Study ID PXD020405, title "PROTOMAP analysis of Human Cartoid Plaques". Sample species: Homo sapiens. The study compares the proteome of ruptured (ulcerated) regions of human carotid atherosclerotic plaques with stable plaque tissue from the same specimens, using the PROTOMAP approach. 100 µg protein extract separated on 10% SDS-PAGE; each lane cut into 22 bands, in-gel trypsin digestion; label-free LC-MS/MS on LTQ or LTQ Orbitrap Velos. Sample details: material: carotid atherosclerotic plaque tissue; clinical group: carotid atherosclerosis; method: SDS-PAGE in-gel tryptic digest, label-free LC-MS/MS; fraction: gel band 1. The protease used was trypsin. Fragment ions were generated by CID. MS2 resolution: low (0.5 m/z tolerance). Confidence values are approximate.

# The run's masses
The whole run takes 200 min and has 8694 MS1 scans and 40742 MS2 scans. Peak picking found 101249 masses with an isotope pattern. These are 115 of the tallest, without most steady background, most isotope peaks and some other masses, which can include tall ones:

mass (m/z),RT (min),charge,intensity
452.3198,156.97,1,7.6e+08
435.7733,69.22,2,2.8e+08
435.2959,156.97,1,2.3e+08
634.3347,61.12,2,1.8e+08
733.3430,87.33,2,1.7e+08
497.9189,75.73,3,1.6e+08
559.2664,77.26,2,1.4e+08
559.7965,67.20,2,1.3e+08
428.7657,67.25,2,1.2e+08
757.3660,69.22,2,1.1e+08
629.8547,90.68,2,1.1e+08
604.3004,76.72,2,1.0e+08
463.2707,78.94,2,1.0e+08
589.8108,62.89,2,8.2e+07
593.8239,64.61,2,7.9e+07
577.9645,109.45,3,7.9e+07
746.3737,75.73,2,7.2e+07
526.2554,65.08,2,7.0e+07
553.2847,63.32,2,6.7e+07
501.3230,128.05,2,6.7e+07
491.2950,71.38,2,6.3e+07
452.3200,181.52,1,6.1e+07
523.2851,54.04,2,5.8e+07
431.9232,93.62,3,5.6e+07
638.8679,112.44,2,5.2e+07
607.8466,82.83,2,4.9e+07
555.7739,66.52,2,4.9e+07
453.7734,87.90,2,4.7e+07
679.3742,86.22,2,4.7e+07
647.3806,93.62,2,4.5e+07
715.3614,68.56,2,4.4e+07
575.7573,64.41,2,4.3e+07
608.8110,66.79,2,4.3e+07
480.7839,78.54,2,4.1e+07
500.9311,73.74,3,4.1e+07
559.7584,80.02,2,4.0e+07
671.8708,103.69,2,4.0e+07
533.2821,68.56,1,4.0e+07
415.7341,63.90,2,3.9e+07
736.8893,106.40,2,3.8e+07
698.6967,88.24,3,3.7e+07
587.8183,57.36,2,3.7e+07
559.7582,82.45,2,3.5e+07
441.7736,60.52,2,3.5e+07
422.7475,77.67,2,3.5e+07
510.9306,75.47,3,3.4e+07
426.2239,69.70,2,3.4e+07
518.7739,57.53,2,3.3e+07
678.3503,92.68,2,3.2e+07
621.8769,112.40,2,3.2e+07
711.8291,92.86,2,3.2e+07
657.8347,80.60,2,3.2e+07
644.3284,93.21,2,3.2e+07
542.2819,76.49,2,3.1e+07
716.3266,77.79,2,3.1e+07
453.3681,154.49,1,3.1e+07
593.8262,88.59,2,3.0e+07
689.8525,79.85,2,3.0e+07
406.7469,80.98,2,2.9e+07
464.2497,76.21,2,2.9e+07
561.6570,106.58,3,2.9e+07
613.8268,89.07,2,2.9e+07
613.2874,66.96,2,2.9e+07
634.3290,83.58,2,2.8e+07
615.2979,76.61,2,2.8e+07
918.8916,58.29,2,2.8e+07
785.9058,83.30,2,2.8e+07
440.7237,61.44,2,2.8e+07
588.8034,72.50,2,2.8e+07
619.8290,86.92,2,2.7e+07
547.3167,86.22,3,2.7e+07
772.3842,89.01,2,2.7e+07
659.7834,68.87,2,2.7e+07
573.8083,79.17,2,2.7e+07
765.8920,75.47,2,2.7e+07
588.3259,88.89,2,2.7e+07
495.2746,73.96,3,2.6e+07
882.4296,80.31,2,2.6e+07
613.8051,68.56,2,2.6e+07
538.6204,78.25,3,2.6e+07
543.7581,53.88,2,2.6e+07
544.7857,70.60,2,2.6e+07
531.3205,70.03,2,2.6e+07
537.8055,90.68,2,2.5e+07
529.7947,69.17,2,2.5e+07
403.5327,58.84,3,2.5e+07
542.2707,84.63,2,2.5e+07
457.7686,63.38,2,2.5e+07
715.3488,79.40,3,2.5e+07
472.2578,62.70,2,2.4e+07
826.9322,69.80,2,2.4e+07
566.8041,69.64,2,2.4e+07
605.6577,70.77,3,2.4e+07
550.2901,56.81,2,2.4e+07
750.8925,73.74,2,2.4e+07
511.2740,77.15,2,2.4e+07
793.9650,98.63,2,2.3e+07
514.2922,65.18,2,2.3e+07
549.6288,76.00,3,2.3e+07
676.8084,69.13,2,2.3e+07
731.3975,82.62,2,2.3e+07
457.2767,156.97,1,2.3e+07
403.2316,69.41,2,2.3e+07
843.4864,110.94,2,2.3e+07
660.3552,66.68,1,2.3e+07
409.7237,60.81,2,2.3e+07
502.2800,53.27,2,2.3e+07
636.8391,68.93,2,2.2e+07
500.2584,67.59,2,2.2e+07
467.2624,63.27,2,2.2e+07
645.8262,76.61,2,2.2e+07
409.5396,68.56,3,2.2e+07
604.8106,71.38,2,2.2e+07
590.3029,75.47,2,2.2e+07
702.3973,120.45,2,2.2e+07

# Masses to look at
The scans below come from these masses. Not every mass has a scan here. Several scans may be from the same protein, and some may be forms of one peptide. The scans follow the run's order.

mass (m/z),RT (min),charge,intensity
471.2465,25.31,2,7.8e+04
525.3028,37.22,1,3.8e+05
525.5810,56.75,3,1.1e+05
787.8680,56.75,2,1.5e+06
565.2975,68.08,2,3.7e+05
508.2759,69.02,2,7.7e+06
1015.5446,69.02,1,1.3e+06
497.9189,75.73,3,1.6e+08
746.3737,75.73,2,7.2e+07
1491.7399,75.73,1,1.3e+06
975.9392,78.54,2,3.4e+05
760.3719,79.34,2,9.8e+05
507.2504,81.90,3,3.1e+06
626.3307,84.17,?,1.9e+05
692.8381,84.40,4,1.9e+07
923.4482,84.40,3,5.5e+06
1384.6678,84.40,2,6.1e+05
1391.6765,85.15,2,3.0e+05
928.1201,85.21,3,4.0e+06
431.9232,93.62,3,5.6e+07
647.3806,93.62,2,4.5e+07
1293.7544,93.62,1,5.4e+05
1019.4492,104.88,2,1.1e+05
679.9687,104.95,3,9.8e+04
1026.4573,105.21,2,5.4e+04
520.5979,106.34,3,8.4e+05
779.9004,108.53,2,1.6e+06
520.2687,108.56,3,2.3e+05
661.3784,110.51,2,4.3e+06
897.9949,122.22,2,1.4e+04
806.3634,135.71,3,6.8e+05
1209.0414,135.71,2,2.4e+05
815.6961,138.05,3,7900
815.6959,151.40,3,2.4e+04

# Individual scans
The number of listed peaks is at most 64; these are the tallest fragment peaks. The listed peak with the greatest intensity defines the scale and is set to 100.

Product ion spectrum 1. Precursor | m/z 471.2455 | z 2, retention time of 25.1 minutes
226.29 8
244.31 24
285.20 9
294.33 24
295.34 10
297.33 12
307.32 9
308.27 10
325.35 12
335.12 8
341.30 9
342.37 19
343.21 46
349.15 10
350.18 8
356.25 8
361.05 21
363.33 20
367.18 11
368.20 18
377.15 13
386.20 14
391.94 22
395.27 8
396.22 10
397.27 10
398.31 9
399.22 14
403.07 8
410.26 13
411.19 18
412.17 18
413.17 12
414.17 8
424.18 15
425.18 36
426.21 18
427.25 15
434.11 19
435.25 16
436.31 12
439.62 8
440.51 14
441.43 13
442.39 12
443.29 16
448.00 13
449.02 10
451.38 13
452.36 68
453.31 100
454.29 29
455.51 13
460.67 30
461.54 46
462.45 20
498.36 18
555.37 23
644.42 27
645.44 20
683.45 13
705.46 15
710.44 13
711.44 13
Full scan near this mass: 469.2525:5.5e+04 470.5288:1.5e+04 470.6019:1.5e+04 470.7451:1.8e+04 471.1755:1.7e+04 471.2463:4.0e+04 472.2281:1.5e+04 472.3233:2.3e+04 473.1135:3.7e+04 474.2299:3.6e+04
Peaks accounted for: 308.27 is b3, 434.11 is y3, 705.46 is y6
Sequences that fit:
  HVAEAIC[+71.0371]K (confidence 20%)
  SAVQGPPER as its M+1 isotope (confidence 20%)
More than one peptide fits the precursor and some of the fragments.
Protein: Apolipoprotein B-100 (APOB, P04114), if the peptide is right

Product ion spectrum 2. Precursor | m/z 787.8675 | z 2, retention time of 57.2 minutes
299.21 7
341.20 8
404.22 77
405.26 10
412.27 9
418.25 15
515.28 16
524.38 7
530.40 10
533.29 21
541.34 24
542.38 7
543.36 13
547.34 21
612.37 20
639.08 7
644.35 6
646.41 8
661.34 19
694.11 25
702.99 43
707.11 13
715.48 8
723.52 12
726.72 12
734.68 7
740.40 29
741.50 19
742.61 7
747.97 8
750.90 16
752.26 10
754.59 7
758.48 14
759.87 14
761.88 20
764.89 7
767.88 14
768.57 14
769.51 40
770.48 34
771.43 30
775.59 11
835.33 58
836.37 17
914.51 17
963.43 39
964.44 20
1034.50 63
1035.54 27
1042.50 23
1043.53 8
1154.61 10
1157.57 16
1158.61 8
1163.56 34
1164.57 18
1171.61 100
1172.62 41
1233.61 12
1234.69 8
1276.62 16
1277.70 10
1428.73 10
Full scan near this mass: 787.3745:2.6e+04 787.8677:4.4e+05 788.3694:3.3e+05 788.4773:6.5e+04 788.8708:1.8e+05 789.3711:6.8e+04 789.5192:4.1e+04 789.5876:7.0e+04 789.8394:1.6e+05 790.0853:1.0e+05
Peaks accounted for: 299.21 is b3, 404.22 is y3, 405.26 is y3 M+1, 412.27 is b4, 418.25 is y6^2+, 515.28 is y4-18, 524.38 is b5-17, 533.29 is y4, 541.34 is b5, 542.38 is b5 M+1, 612.37 is b6, 639.08 is y10^2+, 644.35 is y5-17, 661.34 is y5, 702.99 is y11^2+, 740.40 is b7, 835.33 is y6, 836.37 is y6 M+1, 914.51 is b8, 963.43 is y7, 964.44 is y7 M+1, 1034.50 is y8, 1035.54 is y8 M+1, 1042.50 is b9, 1043.53 is b9 M+1, 1154.61 is b10-17, 1163.56 is y9, 1164.57 is y9 M+1, 1171.61 is b10, 1172.62 is b10 M+1, 1276.62 is y10, 1277.70 is y10 M+1, 1428.73 is b12
Sequences that fit:
  VAQLEAQC[+71.0371]QEPC[+57.0215]K (confidence 90%)
Protein: Fibrinogen gamma chain (FGG, P02679)

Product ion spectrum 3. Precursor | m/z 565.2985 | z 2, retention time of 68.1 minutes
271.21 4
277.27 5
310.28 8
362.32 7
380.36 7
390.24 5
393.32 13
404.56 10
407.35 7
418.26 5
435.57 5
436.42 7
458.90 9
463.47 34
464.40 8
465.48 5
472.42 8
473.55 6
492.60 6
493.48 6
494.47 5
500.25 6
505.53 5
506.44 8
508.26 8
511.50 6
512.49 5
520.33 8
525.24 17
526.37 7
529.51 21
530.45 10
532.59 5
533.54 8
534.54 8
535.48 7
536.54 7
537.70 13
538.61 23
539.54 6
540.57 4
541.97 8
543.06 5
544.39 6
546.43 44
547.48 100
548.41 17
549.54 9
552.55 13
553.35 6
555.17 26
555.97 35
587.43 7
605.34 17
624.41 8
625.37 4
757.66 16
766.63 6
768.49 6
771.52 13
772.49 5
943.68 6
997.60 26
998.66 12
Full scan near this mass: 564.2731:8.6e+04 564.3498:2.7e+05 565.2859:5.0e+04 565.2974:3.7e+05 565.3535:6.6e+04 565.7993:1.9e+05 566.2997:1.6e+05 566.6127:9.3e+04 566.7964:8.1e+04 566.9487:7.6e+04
Peaks accounted for: 362.32 is y3, 463.47 is y8-18^2+, 472.42 is y8^2+, 506.44 is b5, 508.26 is y4-17, 525.24 is y4, 526.37 is y4 M+1, 555.97 is p-18^2+, 587.43 is b6-18, 605.34 is b6, 624.41 is y5, 768.49 is b7, 771.52 is y6, 772.49 is y6 M+1, 997.60 is b9, 998.66 is b9 M+1
Sequences that fit:
  VSTAFVYTKN (confidence 99%)
Protein: Apolipoprotein B-100 (APOB, P04114)

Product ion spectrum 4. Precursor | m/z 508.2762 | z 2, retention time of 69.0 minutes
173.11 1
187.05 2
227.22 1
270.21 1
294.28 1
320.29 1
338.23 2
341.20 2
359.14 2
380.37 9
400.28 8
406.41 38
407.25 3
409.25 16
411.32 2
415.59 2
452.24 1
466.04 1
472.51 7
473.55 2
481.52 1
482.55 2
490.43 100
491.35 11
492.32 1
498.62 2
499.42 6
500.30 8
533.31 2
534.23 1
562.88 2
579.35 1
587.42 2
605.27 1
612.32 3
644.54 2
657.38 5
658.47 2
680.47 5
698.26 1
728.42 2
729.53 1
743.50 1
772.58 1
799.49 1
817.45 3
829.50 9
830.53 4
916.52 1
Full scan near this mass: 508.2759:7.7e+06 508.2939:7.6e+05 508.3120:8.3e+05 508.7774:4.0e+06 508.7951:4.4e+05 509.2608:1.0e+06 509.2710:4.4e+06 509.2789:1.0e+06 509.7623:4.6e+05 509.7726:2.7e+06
Peaks accounted for: 359.14 is b4, 406.41 is y7-18^2+, 411.32 is y3, 499.42 is p-18^2+, 587.42 is b6-18, 657.38 is y5, 658.47 is y5 M+1, 728.42 is y6, 729.53 is y6 M+1, 829.50 is y7, 830.53 is y7 M+1
Sequences that fit:
  VSTAFVYTK (confidence 99%)
Protein: Apolipoprotein B-100 (APOB, P04114)

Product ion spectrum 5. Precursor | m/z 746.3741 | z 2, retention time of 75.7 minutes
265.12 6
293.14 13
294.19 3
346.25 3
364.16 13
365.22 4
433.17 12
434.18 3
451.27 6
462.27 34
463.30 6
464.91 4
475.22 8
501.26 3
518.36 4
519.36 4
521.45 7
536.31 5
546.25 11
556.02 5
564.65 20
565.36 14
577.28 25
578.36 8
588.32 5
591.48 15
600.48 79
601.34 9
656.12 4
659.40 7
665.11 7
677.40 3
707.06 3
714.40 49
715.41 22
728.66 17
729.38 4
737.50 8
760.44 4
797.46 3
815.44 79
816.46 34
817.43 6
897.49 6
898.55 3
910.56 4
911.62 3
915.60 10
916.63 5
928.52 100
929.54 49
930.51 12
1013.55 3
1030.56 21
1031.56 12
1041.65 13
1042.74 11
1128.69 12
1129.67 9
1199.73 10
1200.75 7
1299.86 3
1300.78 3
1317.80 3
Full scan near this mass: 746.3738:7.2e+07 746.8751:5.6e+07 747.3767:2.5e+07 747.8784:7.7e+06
Peaks accounted for: 265.12 is a2, 293.14 is b2, 346.25 is b3-18, 364.16 is b3, 365.22 is b3 M+1, 433.17 is b4-18, 451.27 is b4, 462.27 is y4, 463.30 is y4 M+1, 464.91 is y8^2+, 521.45 is y9^2+, 536.31 is a5, 546.25 is b5-18, 577.28 is y5, 578.36 is y5 M+1, 591.48 is y11-18^2+, 600.48 is y11^2+, 659.40 is b6-18, 665.11 is y12^2+, 677.40 is b6, 714.40 is y6, 715.41 is y6 M+1, 737.50 is p-18^2+, 760.44 is b7-18, 797.46 is y7-18, 815.44 is y7, 816.46 is y7 M+1, 897.49 is b8-18, 898.55 is b8-18 M+1, 910.56 is y8-18, 915.60 is b8, 916.63 is b8 M+1, 928.52 is y8, 929.54 is y8 M+1, 1030.56 is b9, 1031.56 is b9 M+1, 1041.65 is y9, 1128.69 is y10, 1129.67 is y10 M+1, 1199.73 is y11, 1200.75 is y11 M+1, 1317.80 is b12
Sequences that fit:
  YEASILTHDSSIR (confidence 99%)
Protein: Fibrinogen gamma chain (FGG, P02679)

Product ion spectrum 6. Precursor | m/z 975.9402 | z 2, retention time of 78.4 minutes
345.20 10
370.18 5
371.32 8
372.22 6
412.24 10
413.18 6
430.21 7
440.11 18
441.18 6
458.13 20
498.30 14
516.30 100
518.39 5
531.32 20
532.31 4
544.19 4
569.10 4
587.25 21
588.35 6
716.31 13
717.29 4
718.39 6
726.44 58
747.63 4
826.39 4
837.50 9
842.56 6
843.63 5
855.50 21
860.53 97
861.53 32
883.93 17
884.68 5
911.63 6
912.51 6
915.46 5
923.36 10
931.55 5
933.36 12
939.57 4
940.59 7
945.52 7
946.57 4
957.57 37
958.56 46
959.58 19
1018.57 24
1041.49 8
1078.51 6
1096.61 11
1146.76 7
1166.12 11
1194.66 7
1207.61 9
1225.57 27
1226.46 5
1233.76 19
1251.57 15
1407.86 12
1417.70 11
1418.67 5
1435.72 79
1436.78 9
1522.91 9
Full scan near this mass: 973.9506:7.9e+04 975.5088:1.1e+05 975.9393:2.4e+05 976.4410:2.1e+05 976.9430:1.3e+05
Peaks accounted for: 345.20 is y3-17, 412.24 is b4-17, 498.30 is y5-18, 516.30 is y5, 544.19 is b5, 718.39 is b6, 726.44 is y7, 826.39 is y14^2+, 837.50 is y8-18, 855.50 is y8, 883.93 is y15^2+, 915.46 is b8-18, 931.55 is y16-18^2+, 933.36 is b8, 940.59 is y16^2+, 1018.57 is y9, 1078.51 is b9-18, 1096.61 is b9, 1146.76 is y10, 1207.61 is b10-18, 1225.57 is b10, 1226.46 is b10 M+1, 1233.76 is y11, 1407.86 is y12, 1417.70 is b12-18, 1435.72 is b12, 1436.78 is b12 M+1, 1522.91 is y13
Sequences that fit:
  AIDEDC[+71.0371]SQYEPIPGSQK (confidence 90%)
Protein: Complement component C8 alpha chain (C8A, P07357)

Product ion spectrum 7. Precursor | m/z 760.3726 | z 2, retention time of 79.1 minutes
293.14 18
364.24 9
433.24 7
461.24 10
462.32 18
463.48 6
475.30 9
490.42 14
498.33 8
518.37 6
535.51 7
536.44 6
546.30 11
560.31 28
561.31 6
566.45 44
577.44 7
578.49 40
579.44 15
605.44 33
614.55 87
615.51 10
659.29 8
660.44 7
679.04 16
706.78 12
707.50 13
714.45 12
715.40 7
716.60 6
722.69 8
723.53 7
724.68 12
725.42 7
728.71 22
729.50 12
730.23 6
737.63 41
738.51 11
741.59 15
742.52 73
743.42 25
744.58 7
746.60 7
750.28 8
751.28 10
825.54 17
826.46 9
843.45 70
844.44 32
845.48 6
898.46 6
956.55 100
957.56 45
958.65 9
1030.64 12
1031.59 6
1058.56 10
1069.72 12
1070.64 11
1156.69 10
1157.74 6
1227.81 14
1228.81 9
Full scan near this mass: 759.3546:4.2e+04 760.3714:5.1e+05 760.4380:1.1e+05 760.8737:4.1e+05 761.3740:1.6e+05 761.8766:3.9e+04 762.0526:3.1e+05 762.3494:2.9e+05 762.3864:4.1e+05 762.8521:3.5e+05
Peaks accounted for: 293.14 is b2, 364.24 is b3, 433.24 is b4-18, 490.42 is y4, 535.51 is y9^2+, 546.30 is b5-18, 605.44 is y5, 614.55 is y11^2+, 679.04 is y12^2+, 725.42 is y6-17, 742.52 is y6, 743.42 is y6 M+1, 825.54 is y7-18, 826.46 is y7-18 M+1, 843.45 is y7, 844.44 is y7 M+1, 956.55 is y8, 957.56 is y8 M+1, 1030.64 is b9, 1031.59 is b9 M+1, 1069.72 is y9, 1156.69 is y10, 1157.74 is y10 M+1, 1227.81 is y11, 1228.81 is y11 M+1
Sequences that fit:
  YEASILTHDSS[+27.9949]IR (confidence 40%)
  YEASILTHDS[+27.9949]SIR (confidence 40%)
Positional isomers that this scan does not fully resolve.
Protein: Fibrinogen gamma chain (FGG, P02679)

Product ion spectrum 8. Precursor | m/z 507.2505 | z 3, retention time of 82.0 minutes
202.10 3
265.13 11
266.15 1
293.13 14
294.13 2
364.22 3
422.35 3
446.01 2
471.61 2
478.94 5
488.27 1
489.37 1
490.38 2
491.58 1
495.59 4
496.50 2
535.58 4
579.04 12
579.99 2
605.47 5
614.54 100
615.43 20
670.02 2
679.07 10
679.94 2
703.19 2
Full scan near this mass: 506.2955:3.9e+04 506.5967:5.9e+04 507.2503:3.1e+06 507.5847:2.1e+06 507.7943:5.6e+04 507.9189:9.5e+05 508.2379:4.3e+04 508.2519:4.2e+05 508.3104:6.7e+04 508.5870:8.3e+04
Relative to scan 5, the neutral mass is about 28.00 Da heavier. Shared peaks include scan 5's b2 and b3. Moved by the same mass, divided by the ion's charge: that scan's y8^2+ to 478.94, y9^2+ to 535.58, y11^2+ to 614.54, y12^2+ to 679.07.
Peaks accounted for: 202.10 is y3^2+, 265.13 is a2, 293.13 is b2, 364.22 is b3, 422.35 is y7^2+, 478.94 is y8^2+, 535.58 is y9^2+, 579.04 is y10^2+, 614.54 is y11^2+, 670.02 is y12-18^2+, 679.07 is y12^2+
Sequences that fit:
  YEASILTHDSS[+27.9949]IR (confidence 60%)
  YEASILTHDS[+27.9949]SIR (confidence 25%)
Positional isomers that this scan does not fully resolve.
Protein: Fibrinogen gamma chain (FGG, P02679)

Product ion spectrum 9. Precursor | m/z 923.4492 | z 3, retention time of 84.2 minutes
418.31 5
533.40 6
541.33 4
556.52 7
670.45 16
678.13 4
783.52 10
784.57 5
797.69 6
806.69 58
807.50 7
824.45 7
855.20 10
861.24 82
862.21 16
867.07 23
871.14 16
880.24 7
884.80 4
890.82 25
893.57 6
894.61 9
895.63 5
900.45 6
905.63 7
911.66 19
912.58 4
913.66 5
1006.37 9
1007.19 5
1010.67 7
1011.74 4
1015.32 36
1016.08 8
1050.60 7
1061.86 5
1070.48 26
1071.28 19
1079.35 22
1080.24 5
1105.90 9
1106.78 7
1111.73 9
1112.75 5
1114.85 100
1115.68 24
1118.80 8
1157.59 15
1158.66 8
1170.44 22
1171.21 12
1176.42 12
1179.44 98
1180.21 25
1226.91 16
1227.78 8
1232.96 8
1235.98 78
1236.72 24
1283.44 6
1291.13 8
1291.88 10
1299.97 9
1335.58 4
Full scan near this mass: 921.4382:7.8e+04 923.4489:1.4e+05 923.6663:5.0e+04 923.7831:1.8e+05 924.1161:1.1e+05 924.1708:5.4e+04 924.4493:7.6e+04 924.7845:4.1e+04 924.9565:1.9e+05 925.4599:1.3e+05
Relative to scan 2, this peptide measures about 1193.61 Da heavier. The peaks in common include that scan's b5. Moved by the same mass, divided by the ion's charge: that scan's y6^2+ to 1015.32 (y17^2+ here), y10^2+ to 1235.98 (y21^2+ here), y11^2+ to 1299.97 (y22^2+ here).
Peaks accounted for: 418.31 is y4, 533.40 is y5, 541.33 is b5, 556.52 is y10^2+, 670.45 is y6, 678.13 is y12^2+, 783.52 is y7, 784.57 is y7 M+1, 806.69 is y14^2+, 867.07 is y22^3+, 871.14 is y15^2+ or b15-18^2+, 890.82 is y23^3+, 893.57 is y8-18, 894.61 is y8-17, 895.63 is y8-17 M+1, 900.45 is b8, 911.66 is y8, 912.58 is y8 M+1, 1010.67 is y9, 1011.74 is y9 M+1, 1015.32 is y17^2+, 1079.35 is y18^2+, 1111.73 is y10, 1112.75 is y10 M+1, 1114.85 is y19^2+, 1118.80 is b19^2+, 1157.59 is b10, 1158.66 is b10 M+1, 1176.42 is b20^2+, 1179.44 is y20^2+, 1226.91 is y21-18^2+ or y11, 1232.96 is b21^2+, 1235.98 is y21^2+, 1236.72 is b11-18, 1299.97 is y22^2+
Sequences that fit:
  VAQLEAQC[+57.0215]QEPC[+57.0215]KDTVQIHDITGK (confidence 99%)
Protein: Fibrinogen gamma chain (FGG, P02679)

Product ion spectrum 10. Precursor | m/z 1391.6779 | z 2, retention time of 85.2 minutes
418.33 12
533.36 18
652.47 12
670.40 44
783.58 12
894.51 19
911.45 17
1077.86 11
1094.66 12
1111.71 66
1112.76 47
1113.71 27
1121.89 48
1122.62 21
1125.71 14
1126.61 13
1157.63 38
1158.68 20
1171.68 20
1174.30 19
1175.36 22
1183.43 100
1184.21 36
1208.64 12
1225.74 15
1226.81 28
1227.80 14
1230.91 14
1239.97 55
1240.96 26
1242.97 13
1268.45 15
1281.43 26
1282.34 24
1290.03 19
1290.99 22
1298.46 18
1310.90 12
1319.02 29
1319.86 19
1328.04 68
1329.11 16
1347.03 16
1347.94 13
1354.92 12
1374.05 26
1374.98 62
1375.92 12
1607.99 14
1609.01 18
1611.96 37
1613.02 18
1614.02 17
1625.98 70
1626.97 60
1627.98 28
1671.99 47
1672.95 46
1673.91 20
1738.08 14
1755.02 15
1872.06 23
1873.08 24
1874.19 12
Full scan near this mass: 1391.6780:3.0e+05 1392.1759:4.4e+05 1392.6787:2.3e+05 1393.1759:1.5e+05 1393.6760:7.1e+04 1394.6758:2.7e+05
Compared with scan 9, the neutral mass is about 14.02 Da heavier. Recurring here: scan 9's b10, y4, y5, y6, y7 and y10. Moved by the same mass, divided by the ion's charge: that scan's b19^2+ to 1125.71, b20^2+ to 1183.43, b21^2+ to 1239.97, y19^2+ to 1121.89, y21^2+ to 1242.97.
Peaks accounted for: 418.33 is y4, 533.36 is y5, 652.47 is y6-18, 670.40 is y6, 783.58 is y7, 894.51 is y8-17, 1094.66 is y10-17, 1111.71 is y10, 1112.76 is y10 M+1, 1121.89 is y19^2+, 1125.71 is b19^2+, 1157.63 is b10, 1158.68 is b10 M+1, 1183.43 is b20^2+, 1226.81 is y11, 1227.80 is y11 M+1, 1239.97 is b21^2+, 1242.97 is y21^2+, 1354.92 is y12, 1607.99 is y14-18, 1609.01 is y14-17, 1625.98 is y14, 1626.97 is y14 M+1, 1671.99 is b14, 1672.95 is b14 M+1, 1755.02 is y15, 1872.06 is b16, 1873.08 is b16 M+1
Sequences that fit:
  VAQLEAQC[+57.0215]QEPC[+71.0371]KDTVQIHDITGK (confidence 75%)
Protein: Fibrinogen gamma chain (FGG, P02679), if the peptide is right

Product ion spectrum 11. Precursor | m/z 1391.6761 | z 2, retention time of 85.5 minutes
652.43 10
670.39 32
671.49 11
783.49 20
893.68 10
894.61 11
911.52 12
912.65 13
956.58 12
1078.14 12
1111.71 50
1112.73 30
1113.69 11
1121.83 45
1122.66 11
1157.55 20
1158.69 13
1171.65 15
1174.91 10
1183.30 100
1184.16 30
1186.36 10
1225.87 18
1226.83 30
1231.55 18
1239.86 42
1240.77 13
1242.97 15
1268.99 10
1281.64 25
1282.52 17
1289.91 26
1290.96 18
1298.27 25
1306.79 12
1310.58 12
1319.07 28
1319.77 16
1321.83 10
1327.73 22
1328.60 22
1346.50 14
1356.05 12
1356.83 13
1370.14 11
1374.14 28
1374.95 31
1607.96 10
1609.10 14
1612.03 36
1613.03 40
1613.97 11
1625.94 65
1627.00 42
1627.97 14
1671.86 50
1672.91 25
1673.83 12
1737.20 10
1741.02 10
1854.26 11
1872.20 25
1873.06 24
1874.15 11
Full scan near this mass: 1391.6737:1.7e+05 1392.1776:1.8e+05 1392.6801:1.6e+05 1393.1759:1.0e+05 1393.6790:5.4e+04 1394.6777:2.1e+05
Against scan 9, this peptide measures about 14.01 Da heavier. The peaks in common include that scan's y6, y7, y8 and y10. Moved by the same mass, divided by the ion's charge: that scan's b10 to 1171.65, b20^2+ to 1183.30, b21^2+ to 1239.86, y19^2+ to 1121.83, y20^2+ to 1186.36.
Peaks accounted for: 652.43 is y6-18, 670.39 is y6, 671.49 is y6 M+1, 783.49 is y7, 893.68 is y8-18, 894.61 is y8-17, 911.52 is y8, 1111.71 is y10, 1112.73 is y10 M+1, 1121.83 is y19^2+, 1171.65 is b10, 1183.30 is b20^2+, 1186.36 is y20^2+, 1226.83 is y11, 1239.86 is b21^2+, 1242.97 is y21^2+, 1306.79 is y22^2+, 1612.03 is y14, 1613.03 is y14 M+1, 1671.86 is b14, 1672.91 is b14 M+1, 1741.02 is y15
Sequences that fit:
  VAQLEAQC[+71.0371]QEPC[+57.0215]KDTVQIHDITGK (confidence 70%)
Protein: Fibrinogen gamma chain (FGG, P02679), if the peptide is right

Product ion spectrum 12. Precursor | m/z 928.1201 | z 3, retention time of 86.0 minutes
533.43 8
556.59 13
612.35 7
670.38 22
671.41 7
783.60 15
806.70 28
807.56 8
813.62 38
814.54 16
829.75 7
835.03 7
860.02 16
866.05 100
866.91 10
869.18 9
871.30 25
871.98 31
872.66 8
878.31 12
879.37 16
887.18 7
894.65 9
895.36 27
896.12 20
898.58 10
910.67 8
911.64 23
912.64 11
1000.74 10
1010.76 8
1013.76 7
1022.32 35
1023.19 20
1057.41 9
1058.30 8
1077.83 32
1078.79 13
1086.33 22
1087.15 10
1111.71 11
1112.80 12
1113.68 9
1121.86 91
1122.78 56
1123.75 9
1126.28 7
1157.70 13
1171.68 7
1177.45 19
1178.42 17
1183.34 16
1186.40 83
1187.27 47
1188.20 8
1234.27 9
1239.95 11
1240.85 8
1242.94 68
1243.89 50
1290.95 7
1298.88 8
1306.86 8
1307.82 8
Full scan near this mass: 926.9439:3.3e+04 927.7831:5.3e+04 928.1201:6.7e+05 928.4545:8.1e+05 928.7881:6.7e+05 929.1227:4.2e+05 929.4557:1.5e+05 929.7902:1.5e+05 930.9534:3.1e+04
Against scan 9, the neutral mass is about 14.01 Da heavier. The peaks in common include scan 9's y5, y6, y7, y8, y9, y10, y10^2+ and y14^2+. Moved by the same mass, divided by the ion's charge: that scan's b10 to 1171.68, b20^2+ to 1183.34, b21^2+ to 1239.95, y17^2+ to 1022.32, y18^2+ to 1086.33.
Peaks accounted for: 533.43 is y5, 556.59 is y10^2+, 612.35 is b6, 670.38 is y6, 671.41 is y6 M+1, 783.60 is y7, 806.70 is y14^2+, 871.30 is y15^2+, 887.18 is b15^2+, 895.36 is y23^3+, 911.64 is y8, 912.64 is y8 M+1, 1000.74 is b17^2+, 1010.76 is y9, 1022.32 is y17^2+, 1057.41 is b18^2+, 1086.33 is y18^2+, 1111.71 is y10, 1121.86 is y19^2+, 1171.68 is b10, 1183.34 is b20^2+, 1186.40 is y20^2+, 1239.95 is b21^2+, 1242.94 is y21^2+, 1306.86 is y22^2+
Sequences that fit:
  VAQLEAQC[+71.0371]QEPC[+57.0215]KDTVQIHDITGK (confidence 70%)
Protein: Fibrinogen gamma chain (FGG, P02679), if the peptide is right

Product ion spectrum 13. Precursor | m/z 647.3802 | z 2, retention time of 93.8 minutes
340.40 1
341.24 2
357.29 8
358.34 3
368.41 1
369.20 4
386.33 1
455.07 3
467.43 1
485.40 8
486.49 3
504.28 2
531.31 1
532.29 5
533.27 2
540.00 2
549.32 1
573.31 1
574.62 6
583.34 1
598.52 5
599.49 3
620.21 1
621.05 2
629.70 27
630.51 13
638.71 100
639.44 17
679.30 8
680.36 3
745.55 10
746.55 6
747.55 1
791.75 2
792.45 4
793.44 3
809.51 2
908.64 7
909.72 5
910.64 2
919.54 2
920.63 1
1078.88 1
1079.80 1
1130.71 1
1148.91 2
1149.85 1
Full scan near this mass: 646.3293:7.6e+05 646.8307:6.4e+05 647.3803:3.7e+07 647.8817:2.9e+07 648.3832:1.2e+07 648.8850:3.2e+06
Peaks accounted for: 357.29 is y3, 369.20 is b4-17, 455.07 is y7^2+, 485.40 is y4, 486.49 is y4 M+1, 532.29 is b5-17, 533.27 is b5-17 M+1, 540.00 is y9^2+, 549.32 is b5, 598.52 is y5, 638.71 is p-18^2+, 679.30 is b6-17, 680.36 is b6-17 M+1, 745.55 is y6, 746.55 is y6 M+1, 792.45 is b7-17, 793.44 is b7-17 M+1, 809.51 is b7, 908.64 is y7, 909.72 is y7 M+1
Sequences that fit:
  QSGLYFIKPLK (confidence 99%)
Protein: Fibrinogen gamma chain (FGG, P02679)

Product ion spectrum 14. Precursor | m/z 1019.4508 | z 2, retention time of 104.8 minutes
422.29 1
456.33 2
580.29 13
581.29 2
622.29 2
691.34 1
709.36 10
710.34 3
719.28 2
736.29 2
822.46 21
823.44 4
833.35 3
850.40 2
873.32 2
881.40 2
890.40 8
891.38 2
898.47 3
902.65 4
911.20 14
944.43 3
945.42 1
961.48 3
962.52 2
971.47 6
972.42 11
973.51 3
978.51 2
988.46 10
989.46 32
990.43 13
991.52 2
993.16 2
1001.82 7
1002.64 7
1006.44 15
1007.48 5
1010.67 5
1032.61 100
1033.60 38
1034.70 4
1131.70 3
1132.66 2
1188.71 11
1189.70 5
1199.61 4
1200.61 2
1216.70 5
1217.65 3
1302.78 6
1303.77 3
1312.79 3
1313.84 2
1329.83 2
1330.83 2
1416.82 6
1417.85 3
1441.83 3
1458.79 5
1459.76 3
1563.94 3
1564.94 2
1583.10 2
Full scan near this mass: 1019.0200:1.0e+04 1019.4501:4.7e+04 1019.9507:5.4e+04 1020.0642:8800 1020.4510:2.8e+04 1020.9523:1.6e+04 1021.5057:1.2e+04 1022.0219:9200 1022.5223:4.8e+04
Peaks accounted for: 422.29 is y3, 580.29 is y5, 581.29 is y5 M+1, 622.29 is b5, 709.36 is y6, 710.34 is y6 M+1, 719.28 is b6-17, 736.29 is b6, 822.46 is y7, 823.44 is y7 M+1, 833.35 is b7-17, 850.40 is b7, 890.40 is b8-17, 891.38 is b8-17 M+1, 911.20 is y16^2+, 988.46 is b9-18, 989.46 is b9-17, 990.43 is b9-17 M+1, 1006.44 is b9, 1007.48 is b9 M+1, 1010.67 is p-18^2+, 1032.61 is y9, 1033.60 is y9 M+1, 1131.70 is y10, 1132.66 is y10 M+1, 1188.71 is y11, 1189.70 is y11 M+1, 1199.61 is b11-17, 1200.61 is b11-17 M+1, 1216.70 is b11, 1217.65 is b11 M+1, 1302.78 is y12, 1303.77 is y12 M+1, 1312.79 is b12-17, 1313.84 is b12-17 M+1, 1329.83 is b12, 1330.83 is b12 M+1, 1416.82 is y13, 1417.85 is y13 M+1, 1441.83 is b13-17, 1458.79 is b13, 1459.76 is b13 M+1, 1563.94 is y14, 1564.94 is y14 M+1
Sequences that fit:
  C[+57.0215]GPC[+57.0215]FNNGVPILEGTSC[+57.0215]R (confidence 99%)
Protein: Complement component C8 alpha chain (C8A, P07357)

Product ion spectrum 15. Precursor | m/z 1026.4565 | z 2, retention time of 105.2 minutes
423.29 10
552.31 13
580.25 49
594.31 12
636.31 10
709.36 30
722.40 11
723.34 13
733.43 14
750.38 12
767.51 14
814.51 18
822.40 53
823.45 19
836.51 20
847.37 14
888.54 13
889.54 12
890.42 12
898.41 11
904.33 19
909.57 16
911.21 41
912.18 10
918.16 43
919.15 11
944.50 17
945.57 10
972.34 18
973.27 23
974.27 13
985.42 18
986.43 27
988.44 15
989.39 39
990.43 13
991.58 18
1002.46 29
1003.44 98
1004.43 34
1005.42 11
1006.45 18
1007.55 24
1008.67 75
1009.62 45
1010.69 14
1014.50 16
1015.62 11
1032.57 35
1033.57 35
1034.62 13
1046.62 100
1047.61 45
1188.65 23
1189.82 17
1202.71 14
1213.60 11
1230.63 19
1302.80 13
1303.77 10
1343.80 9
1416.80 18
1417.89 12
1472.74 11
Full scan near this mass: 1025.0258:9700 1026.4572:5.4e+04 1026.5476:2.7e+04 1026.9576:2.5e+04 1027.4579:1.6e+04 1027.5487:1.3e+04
Peaks accounted for: 580.25 is y5, 636.31 is b5, 709.36 is y6, 722.40 is a6, 750.38 is b6, 822.40 is y7, 823.45 is y7 M+1, 847.37 is b7-17, 904.33 is b8-17, 911.21 is y16^2+, 1002.46 is b9-18, 1003.44 is b9-17, 1004.43 is b9-17 M+1, 1014.50 is y9-18, 1015.62 is y9-18 M+1, 1032.57 is y9, 1188.65 is y11, 1189.82 is y11 M+1, 1213.60 is b11-17, 1230.63 is b11, 1302.80 is y12, 1303.77 is y12 M+1, 1343.80 is b12, 1416.80 is y13, 1417.89 is y13 M+1, 1472.74 is b13
Sequences that fit:
  C[+71.0371]GPC[+57.0215]FNNGVPILEGTSC[+57.0215]R (confidence 40%)
Protein: Complement component C8 alpha chain (C8A, P07357), if the peptide is right

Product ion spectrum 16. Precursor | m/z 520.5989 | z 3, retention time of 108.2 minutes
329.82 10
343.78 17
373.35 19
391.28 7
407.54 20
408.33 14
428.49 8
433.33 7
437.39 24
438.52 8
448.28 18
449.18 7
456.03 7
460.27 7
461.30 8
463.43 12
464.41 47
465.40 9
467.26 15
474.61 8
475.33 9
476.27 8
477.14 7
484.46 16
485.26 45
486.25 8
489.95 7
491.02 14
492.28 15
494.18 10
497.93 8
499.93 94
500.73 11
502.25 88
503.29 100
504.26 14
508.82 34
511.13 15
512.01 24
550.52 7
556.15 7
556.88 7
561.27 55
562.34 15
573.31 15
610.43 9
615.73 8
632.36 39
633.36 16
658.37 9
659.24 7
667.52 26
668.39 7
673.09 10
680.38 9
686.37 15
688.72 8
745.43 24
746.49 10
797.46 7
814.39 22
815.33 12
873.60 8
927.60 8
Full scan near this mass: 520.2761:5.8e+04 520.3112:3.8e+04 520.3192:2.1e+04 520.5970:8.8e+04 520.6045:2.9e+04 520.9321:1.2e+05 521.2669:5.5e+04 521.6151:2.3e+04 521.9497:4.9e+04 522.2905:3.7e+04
Peaks accounted for: 373.35 is y7^2+, 448.28 is y4, 449.18 is y4 M+1, 556.88 is b10^2+, 561.27 is y5, 562.34 is y5 M+1, 573.31 is b5, 632.36 is y6, 633.36 is y6 M+1, 658.37 is a6, 686.37 is b6, 745.43 is y7, 746.49 is y7 M+1, 797.46 is b7-18
Sequences that fit:
  ITENDIQ[+0.9840]IALDDAK (confidence 70%)
  ITENDIQIALDDAK as its M+1 isotope (confidence 25%)
The extra dalton could be deamidation or an isotope peak.
Protein: Apolipoprotein B-100 (APOB, P04114)

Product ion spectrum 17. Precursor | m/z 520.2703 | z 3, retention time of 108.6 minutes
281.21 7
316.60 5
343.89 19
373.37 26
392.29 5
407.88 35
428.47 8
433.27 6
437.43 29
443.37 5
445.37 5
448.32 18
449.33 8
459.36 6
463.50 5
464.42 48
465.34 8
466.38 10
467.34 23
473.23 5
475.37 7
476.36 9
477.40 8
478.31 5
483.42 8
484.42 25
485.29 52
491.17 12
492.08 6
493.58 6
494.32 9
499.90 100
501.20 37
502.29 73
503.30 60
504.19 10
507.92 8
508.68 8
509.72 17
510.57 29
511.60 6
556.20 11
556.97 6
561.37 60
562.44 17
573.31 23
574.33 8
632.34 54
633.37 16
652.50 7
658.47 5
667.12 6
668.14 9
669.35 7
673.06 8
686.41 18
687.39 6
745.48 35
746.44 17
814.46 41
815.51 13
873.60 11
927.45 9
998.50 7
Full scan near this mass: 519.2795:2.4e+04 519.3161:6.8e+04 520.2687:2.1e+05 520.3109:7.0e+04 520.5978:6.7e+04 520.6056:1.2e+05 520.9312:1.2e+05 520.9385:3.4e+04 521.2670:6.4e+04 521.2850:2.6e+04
Peaks accounted for: 281.21 is y5^2+, 343.89 is b6^2+, 373.37 is y7^2+, 407.88 is b7^2+, 437.43 is y8^2+, 448.32 is y4, 464.42 is b8^2+, 499.90 is b9^2+, 556.20 is b5-17 or b10^2+, 561.37 is y5, 562.44 is y5 M+1, 573.31 is b5, 574.33 is b5 M+1, 632.34 is y6, 633.37 is y6 M+1, 673.06 is y12^2+, 686.41 is b6, 687.39 is b6 M+1, 745.48 is y7, 746.44 is y7 M+1, 814.46 is b7, 815.51 is b7 M+1, 873.60 is y8, 927.45 is b8, 998.50 is b9
Sequences that fit:
  ITENDIQIALDDAK (confidence 99%)
Protein: Apolipoprotein B-100 (APOB, P04114)

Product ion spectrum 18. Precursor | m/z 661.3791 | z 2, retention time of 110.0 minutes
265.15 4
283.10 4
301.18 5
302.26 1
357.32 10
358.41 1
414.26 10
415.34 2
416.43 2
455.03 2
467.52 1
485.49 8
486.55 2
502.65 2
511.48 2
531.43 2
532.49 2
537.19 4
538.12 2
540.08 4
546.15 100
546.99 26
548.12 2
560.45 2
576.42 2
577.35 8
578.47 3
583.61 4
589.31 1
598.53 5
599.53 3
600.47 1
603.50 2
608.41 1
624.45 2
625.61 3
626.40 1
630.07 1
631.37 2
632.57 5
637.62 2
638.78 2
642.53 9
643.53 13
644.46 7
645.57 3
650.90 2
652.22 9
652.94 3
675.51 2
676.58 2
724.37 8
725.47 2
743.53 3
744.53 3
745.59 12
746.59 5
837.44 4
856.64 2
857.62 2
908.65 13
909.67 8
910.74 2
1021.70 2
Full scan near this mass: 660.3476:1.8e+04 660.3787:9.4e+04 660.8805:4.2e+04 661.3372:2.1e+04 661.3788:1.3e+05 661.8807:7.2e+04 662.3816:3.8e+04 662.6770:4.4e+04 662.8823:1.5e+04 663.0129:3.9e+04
Relative to scan 13, this peptide measures about 28.00 Da heavier. Recurring here: that scan's y3, y4, y5, y6, y7, y7^2+ and y9^2+. Shifted by that mass: scan 13's b5 to 577.35, b7 to 837.44.
Peaks accounted for: 283.10 is b3-18, 301.18 is b3, 357.32 is y3, 358.41 is y3 M+1, 414.26 is b4, 415.34 is b4 M+1, 455.03 is y7^2+, 485.49 is y4, 486.55 is y4 M+1, 540.08 is y9^2+, 577.35 is b5, 578.47 is b5 M+1, 583.61 is y10^2+, 598.53 is y5, 599.53 is y5 M+1, 652.22 is p-18^2+, 724.37 is b6, 725.47 is b6 M+1, 745.59 is y6, 746.59 is y6 M+1, 837.44 is b7, 908.65 is y7, 909.67 is y7 M+1
Sequences that fit:
  [+27.9949]-QSGLYFIKPLK (confidence 90%)
Protein: Fibrinogen gamma chain (FGG, P02679)

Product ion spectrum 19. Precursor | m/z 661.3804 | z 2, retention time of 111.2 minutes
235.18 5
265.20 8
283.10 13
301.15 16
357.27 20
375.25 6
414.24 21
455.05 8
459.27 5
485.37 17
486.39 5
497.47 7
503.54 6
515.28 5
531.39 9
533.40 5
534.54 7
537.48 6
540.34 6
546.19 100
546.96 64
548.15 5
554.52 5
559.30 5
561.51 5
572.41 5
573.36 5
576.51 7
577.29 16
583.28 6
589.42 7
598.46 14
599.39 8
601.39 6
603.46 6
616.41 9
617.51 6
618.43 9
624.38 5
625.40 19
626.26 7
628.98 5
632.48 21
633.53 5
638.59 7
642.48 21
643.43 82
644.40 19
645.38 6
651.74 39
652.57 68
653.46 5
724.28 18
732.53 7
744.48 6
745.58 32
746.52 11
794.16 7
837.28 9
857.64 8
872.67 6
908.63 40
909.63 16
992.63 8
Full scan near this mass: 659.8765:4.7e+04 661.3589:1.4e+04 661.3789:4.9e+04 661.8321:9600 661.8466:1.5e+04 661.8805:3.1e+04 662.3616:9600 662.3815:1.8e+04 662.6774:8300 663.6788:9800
The same precursor as scan 18. The peaks in common include that scan's b4, b5, b6, y3, y4, y5, y6 and y7.
Peaks accounted for: 283.10 is b3-18, 301.15 is b3, 357.27 is y3, 414.24 is b4, 485.37 is y4, 486.39 is y4 M+1, 559.30 is b5-18, 577.29 is b5, 598.46 is y5, 652.57 is p-18^2+, 724.28 is b6, 745.58 is y6, 746.52 is y6 M+1, 908.63 is y7, 909.63 is y7 M+1
Sequences that fit:
  [+27.9949]-QSGLYFIKPLK (confidence 90%)
Protein: Fibrinogen gamma chain (FGG, P02679)

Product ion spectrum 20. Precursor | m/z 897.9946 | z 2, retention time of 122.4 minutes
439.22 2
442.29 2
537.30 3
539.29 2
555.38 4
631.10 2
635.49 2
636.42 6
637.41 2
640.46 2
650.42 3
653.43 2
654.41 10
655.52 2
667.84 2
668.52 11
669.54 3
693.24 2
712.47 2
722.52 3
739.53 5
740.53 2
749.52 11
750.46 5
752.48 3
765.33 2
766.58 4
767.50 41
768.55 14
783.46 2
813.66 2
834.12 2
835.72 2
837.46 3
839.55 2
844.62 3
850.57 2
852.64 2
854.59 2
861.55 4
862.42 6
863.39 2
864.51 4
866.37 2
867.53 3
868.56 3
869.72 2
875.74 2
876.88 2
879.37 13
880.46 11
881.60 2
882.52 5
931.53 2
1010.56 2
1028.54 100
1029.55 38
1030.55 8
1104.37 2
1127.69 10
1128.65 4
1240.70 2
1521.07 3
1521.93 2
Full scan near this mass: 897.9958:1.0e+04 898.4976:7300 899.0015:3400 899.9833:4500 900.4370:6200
Peaks accounted for: 442.29 is b5, 537.30 is b6-18, 555.38 is b6, 640.46 is a7, 650.42 is b7-18, 668.52 is b7, 669.54 is b7 M+1, 739.53 is a8, 749.52 is b8-18, 750.46 is b8-18 M+1, 767.50 is b8, 768.55 is b8 M+1, 864.51 is b9, 931.53 is y8, 1010.56 is y9-18, 1028.54 is y9, 1029.55 is y9 M+1, 1127.69 is y10, 1128.65 is y10 M+1
Sequences that fit:
  GIISALLVPPETEEAKQ (confidence 99%)
Protein: Apolipoprotein B-100 (APOB, P04114)

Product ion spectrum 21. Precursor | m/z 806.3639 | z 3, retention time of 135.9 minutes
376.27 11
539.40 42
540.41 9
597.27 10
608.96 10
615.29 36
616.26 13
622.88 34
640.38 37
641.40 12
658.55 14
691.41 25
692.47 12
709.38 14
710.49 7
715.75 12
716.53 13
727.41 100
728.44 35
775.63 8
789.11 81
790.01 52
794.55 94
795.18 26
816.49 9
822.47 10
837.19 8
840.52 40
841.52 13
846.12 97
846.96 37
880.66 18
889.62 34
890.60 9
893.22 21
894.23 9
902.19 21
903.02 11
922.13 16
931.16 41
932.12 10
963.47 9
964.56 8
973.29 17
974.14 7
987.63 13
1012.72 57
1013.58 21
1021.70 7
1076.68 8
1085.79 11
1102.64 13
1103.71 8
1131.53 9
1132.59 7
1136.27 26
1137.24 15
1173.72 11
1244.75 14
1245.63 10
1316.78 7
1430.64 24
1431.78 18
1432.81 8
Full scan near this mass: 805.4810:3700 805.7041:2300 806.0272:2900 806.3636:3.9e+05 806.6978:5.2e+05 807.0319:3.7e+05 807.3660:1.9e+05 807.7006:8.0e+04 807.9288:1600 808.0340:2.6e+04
Peaks accounted for: 376.27 is y3, 539.40 is y4, 540.41 is y4 M+1, 597.27 is b5-18, 615.29 is b5, 616.26 is b5 M+1, 622.88 is b11^2+, 640.38 is y5, 641.40 is y5 M+1, 658.55 is b12^2+, 709.38 is y6-18, 715.75 is b13^2+, 727.41 is y6, 728.44 is y6 M+1, 789.11 is b14^2+, 822.47 is y7-18, 837.19 is b15-18^2+, 840.52 is y7, 841.52 is y7 M+1, 846.12 is b15^2+, 880.66 is b16-18^2+, 889.62 is b16^2+, 902.19 is y16^2+, 931.16 is b17-18^2+, 987.63 is y8, 1012.72 is b18-18^2+, 1021.70 is b18^2+, 1076.68 is b19-18^2+, 1085.79 is b19^2+, 1102.64 is y9, 1103.71 is y9 M+1, 1131.53 is b10, 1132.59 is b10 M+1, 1136.27 is b20^2+, 1173.72 is y10, 1430.64 is b13, 1431.78 is b13 M+1
Sequences that fit:
  FGSYC[+57.0215]PTTC[+57.0215]GIADFLSTYQTK (confidence 99%)
Protein: Fibrinogen gamma chain (FGG, P02679)

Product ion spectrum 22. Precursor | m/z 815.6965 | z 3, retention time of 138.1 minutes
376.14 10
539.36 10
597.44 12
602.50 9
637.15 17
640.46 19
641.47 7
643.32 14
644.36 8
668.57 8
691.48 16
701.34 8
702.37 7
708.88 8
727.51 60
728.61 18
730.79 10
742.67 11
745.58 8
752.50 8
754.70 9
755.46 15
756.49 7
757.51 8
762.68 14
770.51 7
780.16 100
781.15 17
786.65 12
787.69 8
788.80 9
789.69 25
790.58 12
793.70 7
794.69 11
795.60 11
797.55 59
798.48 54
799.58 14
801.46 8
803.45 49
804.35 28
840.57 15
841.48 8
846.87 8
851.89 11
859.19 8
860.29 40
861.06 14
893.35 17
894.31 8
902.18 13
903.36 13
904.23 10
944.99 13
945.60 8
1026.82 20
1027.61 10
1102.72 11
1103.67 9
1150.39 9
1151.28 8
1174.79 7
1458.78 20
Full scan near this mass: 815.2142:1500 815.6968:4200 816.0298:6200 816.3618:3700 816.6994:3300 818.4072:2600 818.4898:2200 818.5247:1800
Compared with scan 21, the neutral mass is about 28.00 Da heavier. Recurring here: that scan's y4, y5, y6, y7, y9 and y16^2+. Moved by the same mass, divided by the ion's charge: that scan's b5 to 643.32, b11^2+ to 637.15, b13 to 1458.78, b15^2+ to 860.29, b20^2+ to 1150.39.
Peaks accounted for: 539.36 is y4, 637.15 is b11^2+, 640.46 is y5, 641.47 is y5 M+1, 643.32 is b5, 727.51 is y6, 728.61 is y6 M+1, 752.50 is y13^2+, 840.57 is y7, 860.29 is b15^2+, 902.18 is y16^2+, 944.99 is b17-18^2+, 1102.72 is y9, 1103.67 is y9 M+1, 1150.39 is b20^2+, 1458.78 is b13
Sequences that fit:
  [+27.9949]-FGSYC[+57.0215]PTTC[+57.0215]GIADFLSTYQTK (confidence 75%)
  FGS[+27.9949]YC[+57.0215]PTTC[+57.0215]GIADFLSTYQTK (confidence 10%)
Positional isomers that this scan does not fully resolve.
Protein: Fibrinogen gamma chain (FGG, P02679)

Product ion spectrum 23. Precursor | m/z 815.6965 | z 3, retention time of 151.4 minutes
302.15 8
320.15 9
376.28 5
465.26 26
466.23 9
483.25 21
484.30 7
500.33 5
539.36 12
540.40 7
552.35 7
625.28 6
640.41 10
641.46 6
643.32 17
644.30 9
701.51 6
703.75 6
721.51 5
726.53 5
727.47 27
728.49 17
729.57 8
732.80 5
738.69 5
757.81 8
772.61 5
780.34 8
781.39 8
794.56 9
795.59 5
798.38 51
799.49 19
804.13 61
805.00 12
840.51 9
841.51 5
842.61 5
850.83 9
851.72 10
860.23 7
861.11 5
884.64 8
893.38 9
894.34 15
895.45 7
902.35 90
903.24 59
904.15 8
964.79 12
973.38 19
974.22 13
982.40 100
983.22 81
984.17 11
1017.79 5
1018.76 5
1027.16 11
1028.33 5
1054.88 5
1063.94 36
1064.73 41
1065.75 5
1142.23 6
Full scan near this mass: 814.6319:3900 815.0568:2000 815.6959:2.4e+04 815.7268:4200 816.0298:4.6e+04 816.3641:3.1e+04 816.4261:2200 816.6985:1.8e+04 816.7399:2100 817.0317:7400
Relative to scan 21, this peptide measures about 28.00 Da heavier. Recurring here: that scan's y3, y4, y5, y6, y7 and y16^2+. Moved by the same mass: scan 21's b5 to 643.32.
Peaks accounted for: 302.15 is b3-18, 320.15 is b3, 376.28 is y3, 465.26 is b4-18, 466.23 is b4-18 M+1, 483.25 is b4, 484.30 is b4 M+1, 539.36 is y4, 625.28 is b5-18, 640.41 is y5, 643.32 is b5, 727.47 is y6, 794.56 is b14-18^2+ or y14-17^2+, 840.51 is y7, 902.35 is y16^2+, 982.40 is y17^2+, 1063.94 is y18^2+
Sequences that fit:
  [+27.9949]-FGSYC[+57.0215]PTTC[+57.0215]GIADFLSTYQTK (confidence 85%)
Protein: Fibrinogen gamma chain (FGG, P02679)

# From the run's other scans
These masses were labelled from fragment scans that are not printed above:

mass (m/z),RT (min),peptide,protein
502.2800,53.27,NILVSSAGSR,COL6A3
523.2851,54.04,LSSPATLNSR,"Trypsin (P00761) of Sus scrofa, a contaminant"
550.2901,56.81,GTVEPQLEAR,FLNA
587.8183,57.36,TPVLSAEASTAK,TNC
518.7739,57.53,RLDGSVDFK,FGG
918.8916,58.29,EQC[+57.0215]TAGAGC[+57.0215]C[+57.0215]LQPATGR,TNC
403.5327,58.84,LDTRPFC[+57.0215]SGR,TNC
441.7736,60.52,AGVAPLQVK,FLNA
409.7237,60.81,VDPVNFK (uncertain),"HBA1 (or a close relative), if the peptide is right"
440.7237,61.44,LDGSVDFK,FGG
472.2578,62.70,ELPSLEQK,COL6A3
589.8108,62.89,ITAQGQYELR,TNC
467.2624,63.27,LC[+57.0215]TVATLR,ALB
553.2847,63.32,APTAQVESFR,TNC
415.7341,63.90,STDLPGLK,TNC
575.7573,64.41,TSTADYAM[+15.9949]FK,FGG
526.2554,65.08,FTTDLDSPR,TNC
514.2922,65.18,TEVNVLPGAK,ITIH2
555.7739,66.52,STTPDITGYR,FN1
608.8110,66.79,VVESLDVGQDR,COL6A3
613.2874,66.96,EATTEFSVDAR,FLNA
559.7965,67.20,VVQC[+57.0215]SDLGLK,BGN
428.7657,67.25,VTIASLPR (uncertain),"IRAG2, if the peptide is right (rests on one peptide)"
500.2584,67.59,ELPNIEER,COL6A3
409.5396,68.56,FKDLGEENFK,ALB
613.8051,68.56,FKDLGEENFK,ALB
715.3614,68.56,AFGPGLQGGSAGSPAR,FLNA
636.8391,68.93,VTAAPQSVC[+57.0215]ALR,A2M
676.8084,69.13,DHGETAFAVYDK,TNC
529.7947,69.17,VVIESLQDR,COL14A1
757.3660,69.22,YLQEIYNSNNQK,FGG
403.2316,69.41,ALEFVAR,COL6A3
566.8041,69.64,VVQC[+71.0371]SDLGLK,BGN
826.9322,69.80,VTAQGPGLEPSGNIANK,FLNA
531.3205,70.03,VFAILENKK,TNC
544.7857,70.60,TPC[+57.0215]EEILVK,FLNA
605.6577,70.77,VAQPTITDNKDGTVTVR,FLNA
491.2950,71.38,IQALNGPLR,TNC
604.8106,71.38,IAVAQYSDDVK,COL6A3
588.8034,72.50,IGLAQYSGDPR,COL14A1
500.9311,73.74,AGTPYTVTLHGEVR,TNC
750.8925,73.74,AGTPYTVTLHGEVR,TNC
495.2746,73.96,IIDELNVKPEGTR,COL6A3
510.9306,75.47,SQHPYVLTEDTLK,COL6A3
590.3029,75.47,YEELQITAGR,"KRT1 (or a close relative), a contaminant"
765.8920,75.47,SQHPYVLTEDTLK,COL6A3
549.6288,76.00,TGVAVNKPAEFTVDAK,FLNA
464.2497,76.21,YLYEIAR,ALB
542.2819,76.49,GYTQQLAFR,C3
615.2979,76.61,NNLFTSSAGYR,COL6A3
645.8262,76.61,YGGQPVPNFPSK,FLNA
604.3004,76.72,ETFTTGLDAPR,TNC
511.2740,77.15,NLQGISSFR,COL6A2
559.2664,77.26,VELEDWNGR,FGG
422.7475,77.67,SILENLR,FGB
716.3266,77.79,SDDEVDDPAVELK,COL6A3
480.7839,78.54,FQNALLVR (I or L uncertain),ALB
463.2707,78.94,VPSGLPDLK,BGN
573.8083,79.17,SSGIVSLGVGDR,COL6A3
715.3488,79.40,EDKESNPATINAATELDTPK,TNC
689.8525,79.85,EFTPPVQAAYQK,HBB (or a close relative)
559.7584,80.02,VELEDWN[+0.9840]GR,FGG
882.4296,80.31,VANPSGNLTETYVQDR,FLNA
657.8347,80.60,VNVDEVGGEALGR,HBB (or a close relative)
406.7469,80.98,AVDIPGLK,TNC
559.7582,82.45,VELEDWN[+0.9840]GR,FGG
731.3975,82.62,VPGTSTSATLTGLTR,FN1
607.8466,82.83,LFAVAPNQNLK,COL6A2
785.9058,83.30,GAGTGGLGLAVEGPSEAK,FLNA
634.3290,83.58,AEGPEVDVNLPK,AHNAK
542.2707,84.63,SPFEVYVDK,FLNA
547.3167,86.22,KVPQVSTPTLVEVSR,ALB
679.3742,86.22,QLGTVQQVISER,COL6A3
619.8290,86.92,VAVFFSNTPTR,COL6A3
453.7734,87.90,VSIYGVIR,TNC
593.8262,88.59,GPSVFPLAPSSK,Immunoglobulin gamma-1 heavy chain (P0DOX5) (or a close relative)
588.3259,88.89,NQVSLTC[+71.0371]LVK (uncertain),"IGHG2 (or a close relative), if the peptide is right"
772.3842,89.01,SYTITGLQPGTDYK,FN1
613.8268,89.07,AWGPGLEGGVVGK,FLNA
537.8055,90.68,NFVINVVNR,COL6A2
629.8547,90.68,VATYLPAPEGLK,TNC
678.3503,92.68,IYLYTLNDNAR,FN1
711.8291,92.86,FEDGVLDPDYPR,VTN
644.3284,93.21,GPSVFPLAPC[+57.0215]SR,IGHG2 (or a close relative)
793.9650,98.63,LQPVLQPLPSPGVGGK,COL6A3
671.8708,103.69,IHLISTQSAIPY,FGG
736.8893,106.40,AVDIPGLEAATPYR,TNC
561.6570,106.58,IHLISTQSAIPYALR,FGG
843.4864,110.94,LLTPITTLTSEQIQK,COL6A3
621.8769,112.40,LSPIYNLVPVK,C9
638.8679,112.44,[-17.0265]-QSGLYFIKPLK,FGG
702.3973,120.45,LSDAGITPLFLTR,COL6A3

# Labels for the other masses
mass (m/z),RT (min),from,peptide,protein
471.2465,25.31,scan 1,HVAEAIC[+71.0371]K (only a guess),"APOB, if the peptide is right"
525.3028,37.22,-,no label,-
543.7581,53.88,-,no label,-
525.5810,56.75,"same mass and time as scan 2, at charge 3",VAQLEAQC[+71.0371]QEPC[+57.0215]K,FGG
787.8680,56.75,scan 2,VAQLEAQC[+71.0371]QEPC[+57.0215]K,FGG
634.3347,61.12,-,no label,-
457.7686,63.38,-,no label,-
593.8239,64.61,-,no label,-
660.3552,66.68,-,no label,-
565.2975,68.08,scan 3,VSTAFVYTKN,APOB
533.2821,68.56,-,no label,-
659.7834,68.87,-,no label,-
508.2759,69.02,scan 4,VSTAFVYTK,APOB
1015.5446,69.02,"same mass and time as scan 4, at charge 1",VSTAFVYTK,APOB
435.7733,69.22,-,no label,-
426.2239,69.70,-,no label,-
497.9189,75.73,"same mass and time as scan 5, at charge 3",YEASILTHDSSIR,FGG
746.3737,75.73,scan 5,YEASILTHDSSIR,FGG
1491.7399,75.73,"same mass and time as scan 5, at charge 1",YEASILTHDSSIR,FGG
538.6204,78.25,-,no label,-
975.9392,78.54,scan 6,AIDEDC[+71.0371]SQYEPIPGSQK,C8A
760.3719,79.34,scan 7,YEASILTHDSS[+27.9949]IR (site uncertain),FGG
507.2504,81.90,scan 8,YEASILTHDSS[+27.9949]IR (site uncertain),FGG
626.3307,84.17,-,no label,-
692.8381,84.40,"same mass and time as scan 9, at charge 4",VAQLEAQC[+57.0215]QEPC[+57.0215]KDTVQIHDITGK,FGG
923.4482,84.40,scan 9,VAQLEAQC[+57.0215]QEPC[+57.0215]KDTVQIHDITGK,FGG
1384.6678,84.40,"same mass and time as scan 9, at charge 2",VAQLEAQC[+57.0215]QEPC[+57.0215]KDTVQIHDITGK,FGG
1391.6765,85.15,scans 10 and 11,VAQLEAQC[+57.0215]QEPC[+71.0371]KDTVQIHDITGK (uncertain),"FGG, if the peptide is right"
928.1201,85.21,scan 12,VAQLEAQC[+71.0371]QEPC[+57.0215]KDTVQIHDITGK (uncertain),"FGG, if the peptide is right"
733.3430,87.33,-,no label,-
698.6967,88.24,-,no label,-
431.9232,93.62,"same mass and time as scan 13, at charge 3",QSGLYFIKPLK,FGG
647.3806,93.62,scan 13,QSGLYFIKPLK,FGG
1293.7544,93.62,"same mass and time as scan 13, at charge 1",QSGLYFIKPLK,FGG
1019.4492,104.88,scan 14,C[+57.0215]GPC[+57.0215]FNNGVPILEGTSC[+57.0215]R,C8A
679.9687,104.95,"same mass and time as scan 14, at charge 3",C[+57.0215]GPC[+57.0215]FNNGVPILEGTSC[+57.0215]R,C8A
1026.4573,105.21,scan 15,C[+71.0371]GPC[+57.0215]FNNGVPILEGTSC[+57.0215]R (only a guess),"C8A, if the peptide is right"
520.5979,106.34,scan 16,ITENDIQ[+0.9840]IALDDAK (uncertain),APOB
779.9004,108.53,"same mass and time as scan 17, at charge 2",ITENDIQIALDDAK,APOB
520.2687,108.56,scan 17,ITENDIQIALDDAK,APOB
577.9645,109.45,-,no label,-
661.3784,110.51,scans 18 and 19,[+27.9949]-QSGLYFIKPLK,FGG
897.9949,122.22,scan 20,GIISALLVPPETEEAKQ,APOB
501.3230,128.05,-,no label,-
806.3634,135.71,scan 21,FGSYC[+57.0215]PTTC[+57.0215]GIADFLSTYQTK,FGG
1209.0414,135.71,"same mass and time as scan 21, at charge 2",FGSYC[+57.0215]PTTC[+57.0215]GIADFLSTYQTK,FGG
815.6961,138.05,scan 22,[+27.9949]-FGSYC[+57.0215]PTTC[+57.0215]GIADFLSTYQTK (site uncertain),FGG
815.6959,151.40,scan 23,[+27.9949]-FGSYC[+57.0215]PTTC[+57.0215]GIADFLSTYQTK,FGG
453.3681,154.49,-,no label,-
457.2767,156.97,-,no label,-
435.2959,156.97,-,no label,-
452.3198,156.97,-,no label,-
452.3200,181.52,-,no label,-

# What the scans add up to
- Scans 2, 5, 7, 8, 9, 13, 18, 19, 21, 22 and 23: 5 peptides of Fibrinogen gamma chain (FGG, P02679). These scans cover residues 41-61, 122-134, 154-177 and 189-199 of its 453 residues. Scans 10, 11 and 12 may belong here too.
- Scans 3, 4, 16, 17 and 20: 4 peptides of Apolipoprotein B-100 (APOB, P04114). These scans cover residues 159-175, 2151-2164 and 3704-3713 of its 4563 residues. Scan 1 may belong here too.
- Scans 6 and 14: 2 peptides of Complement component C8 alpha chain (C8A, P07357). These scans cover residues 135-151 and 499-516 of its 584 residues. Scan 15 may belong here too.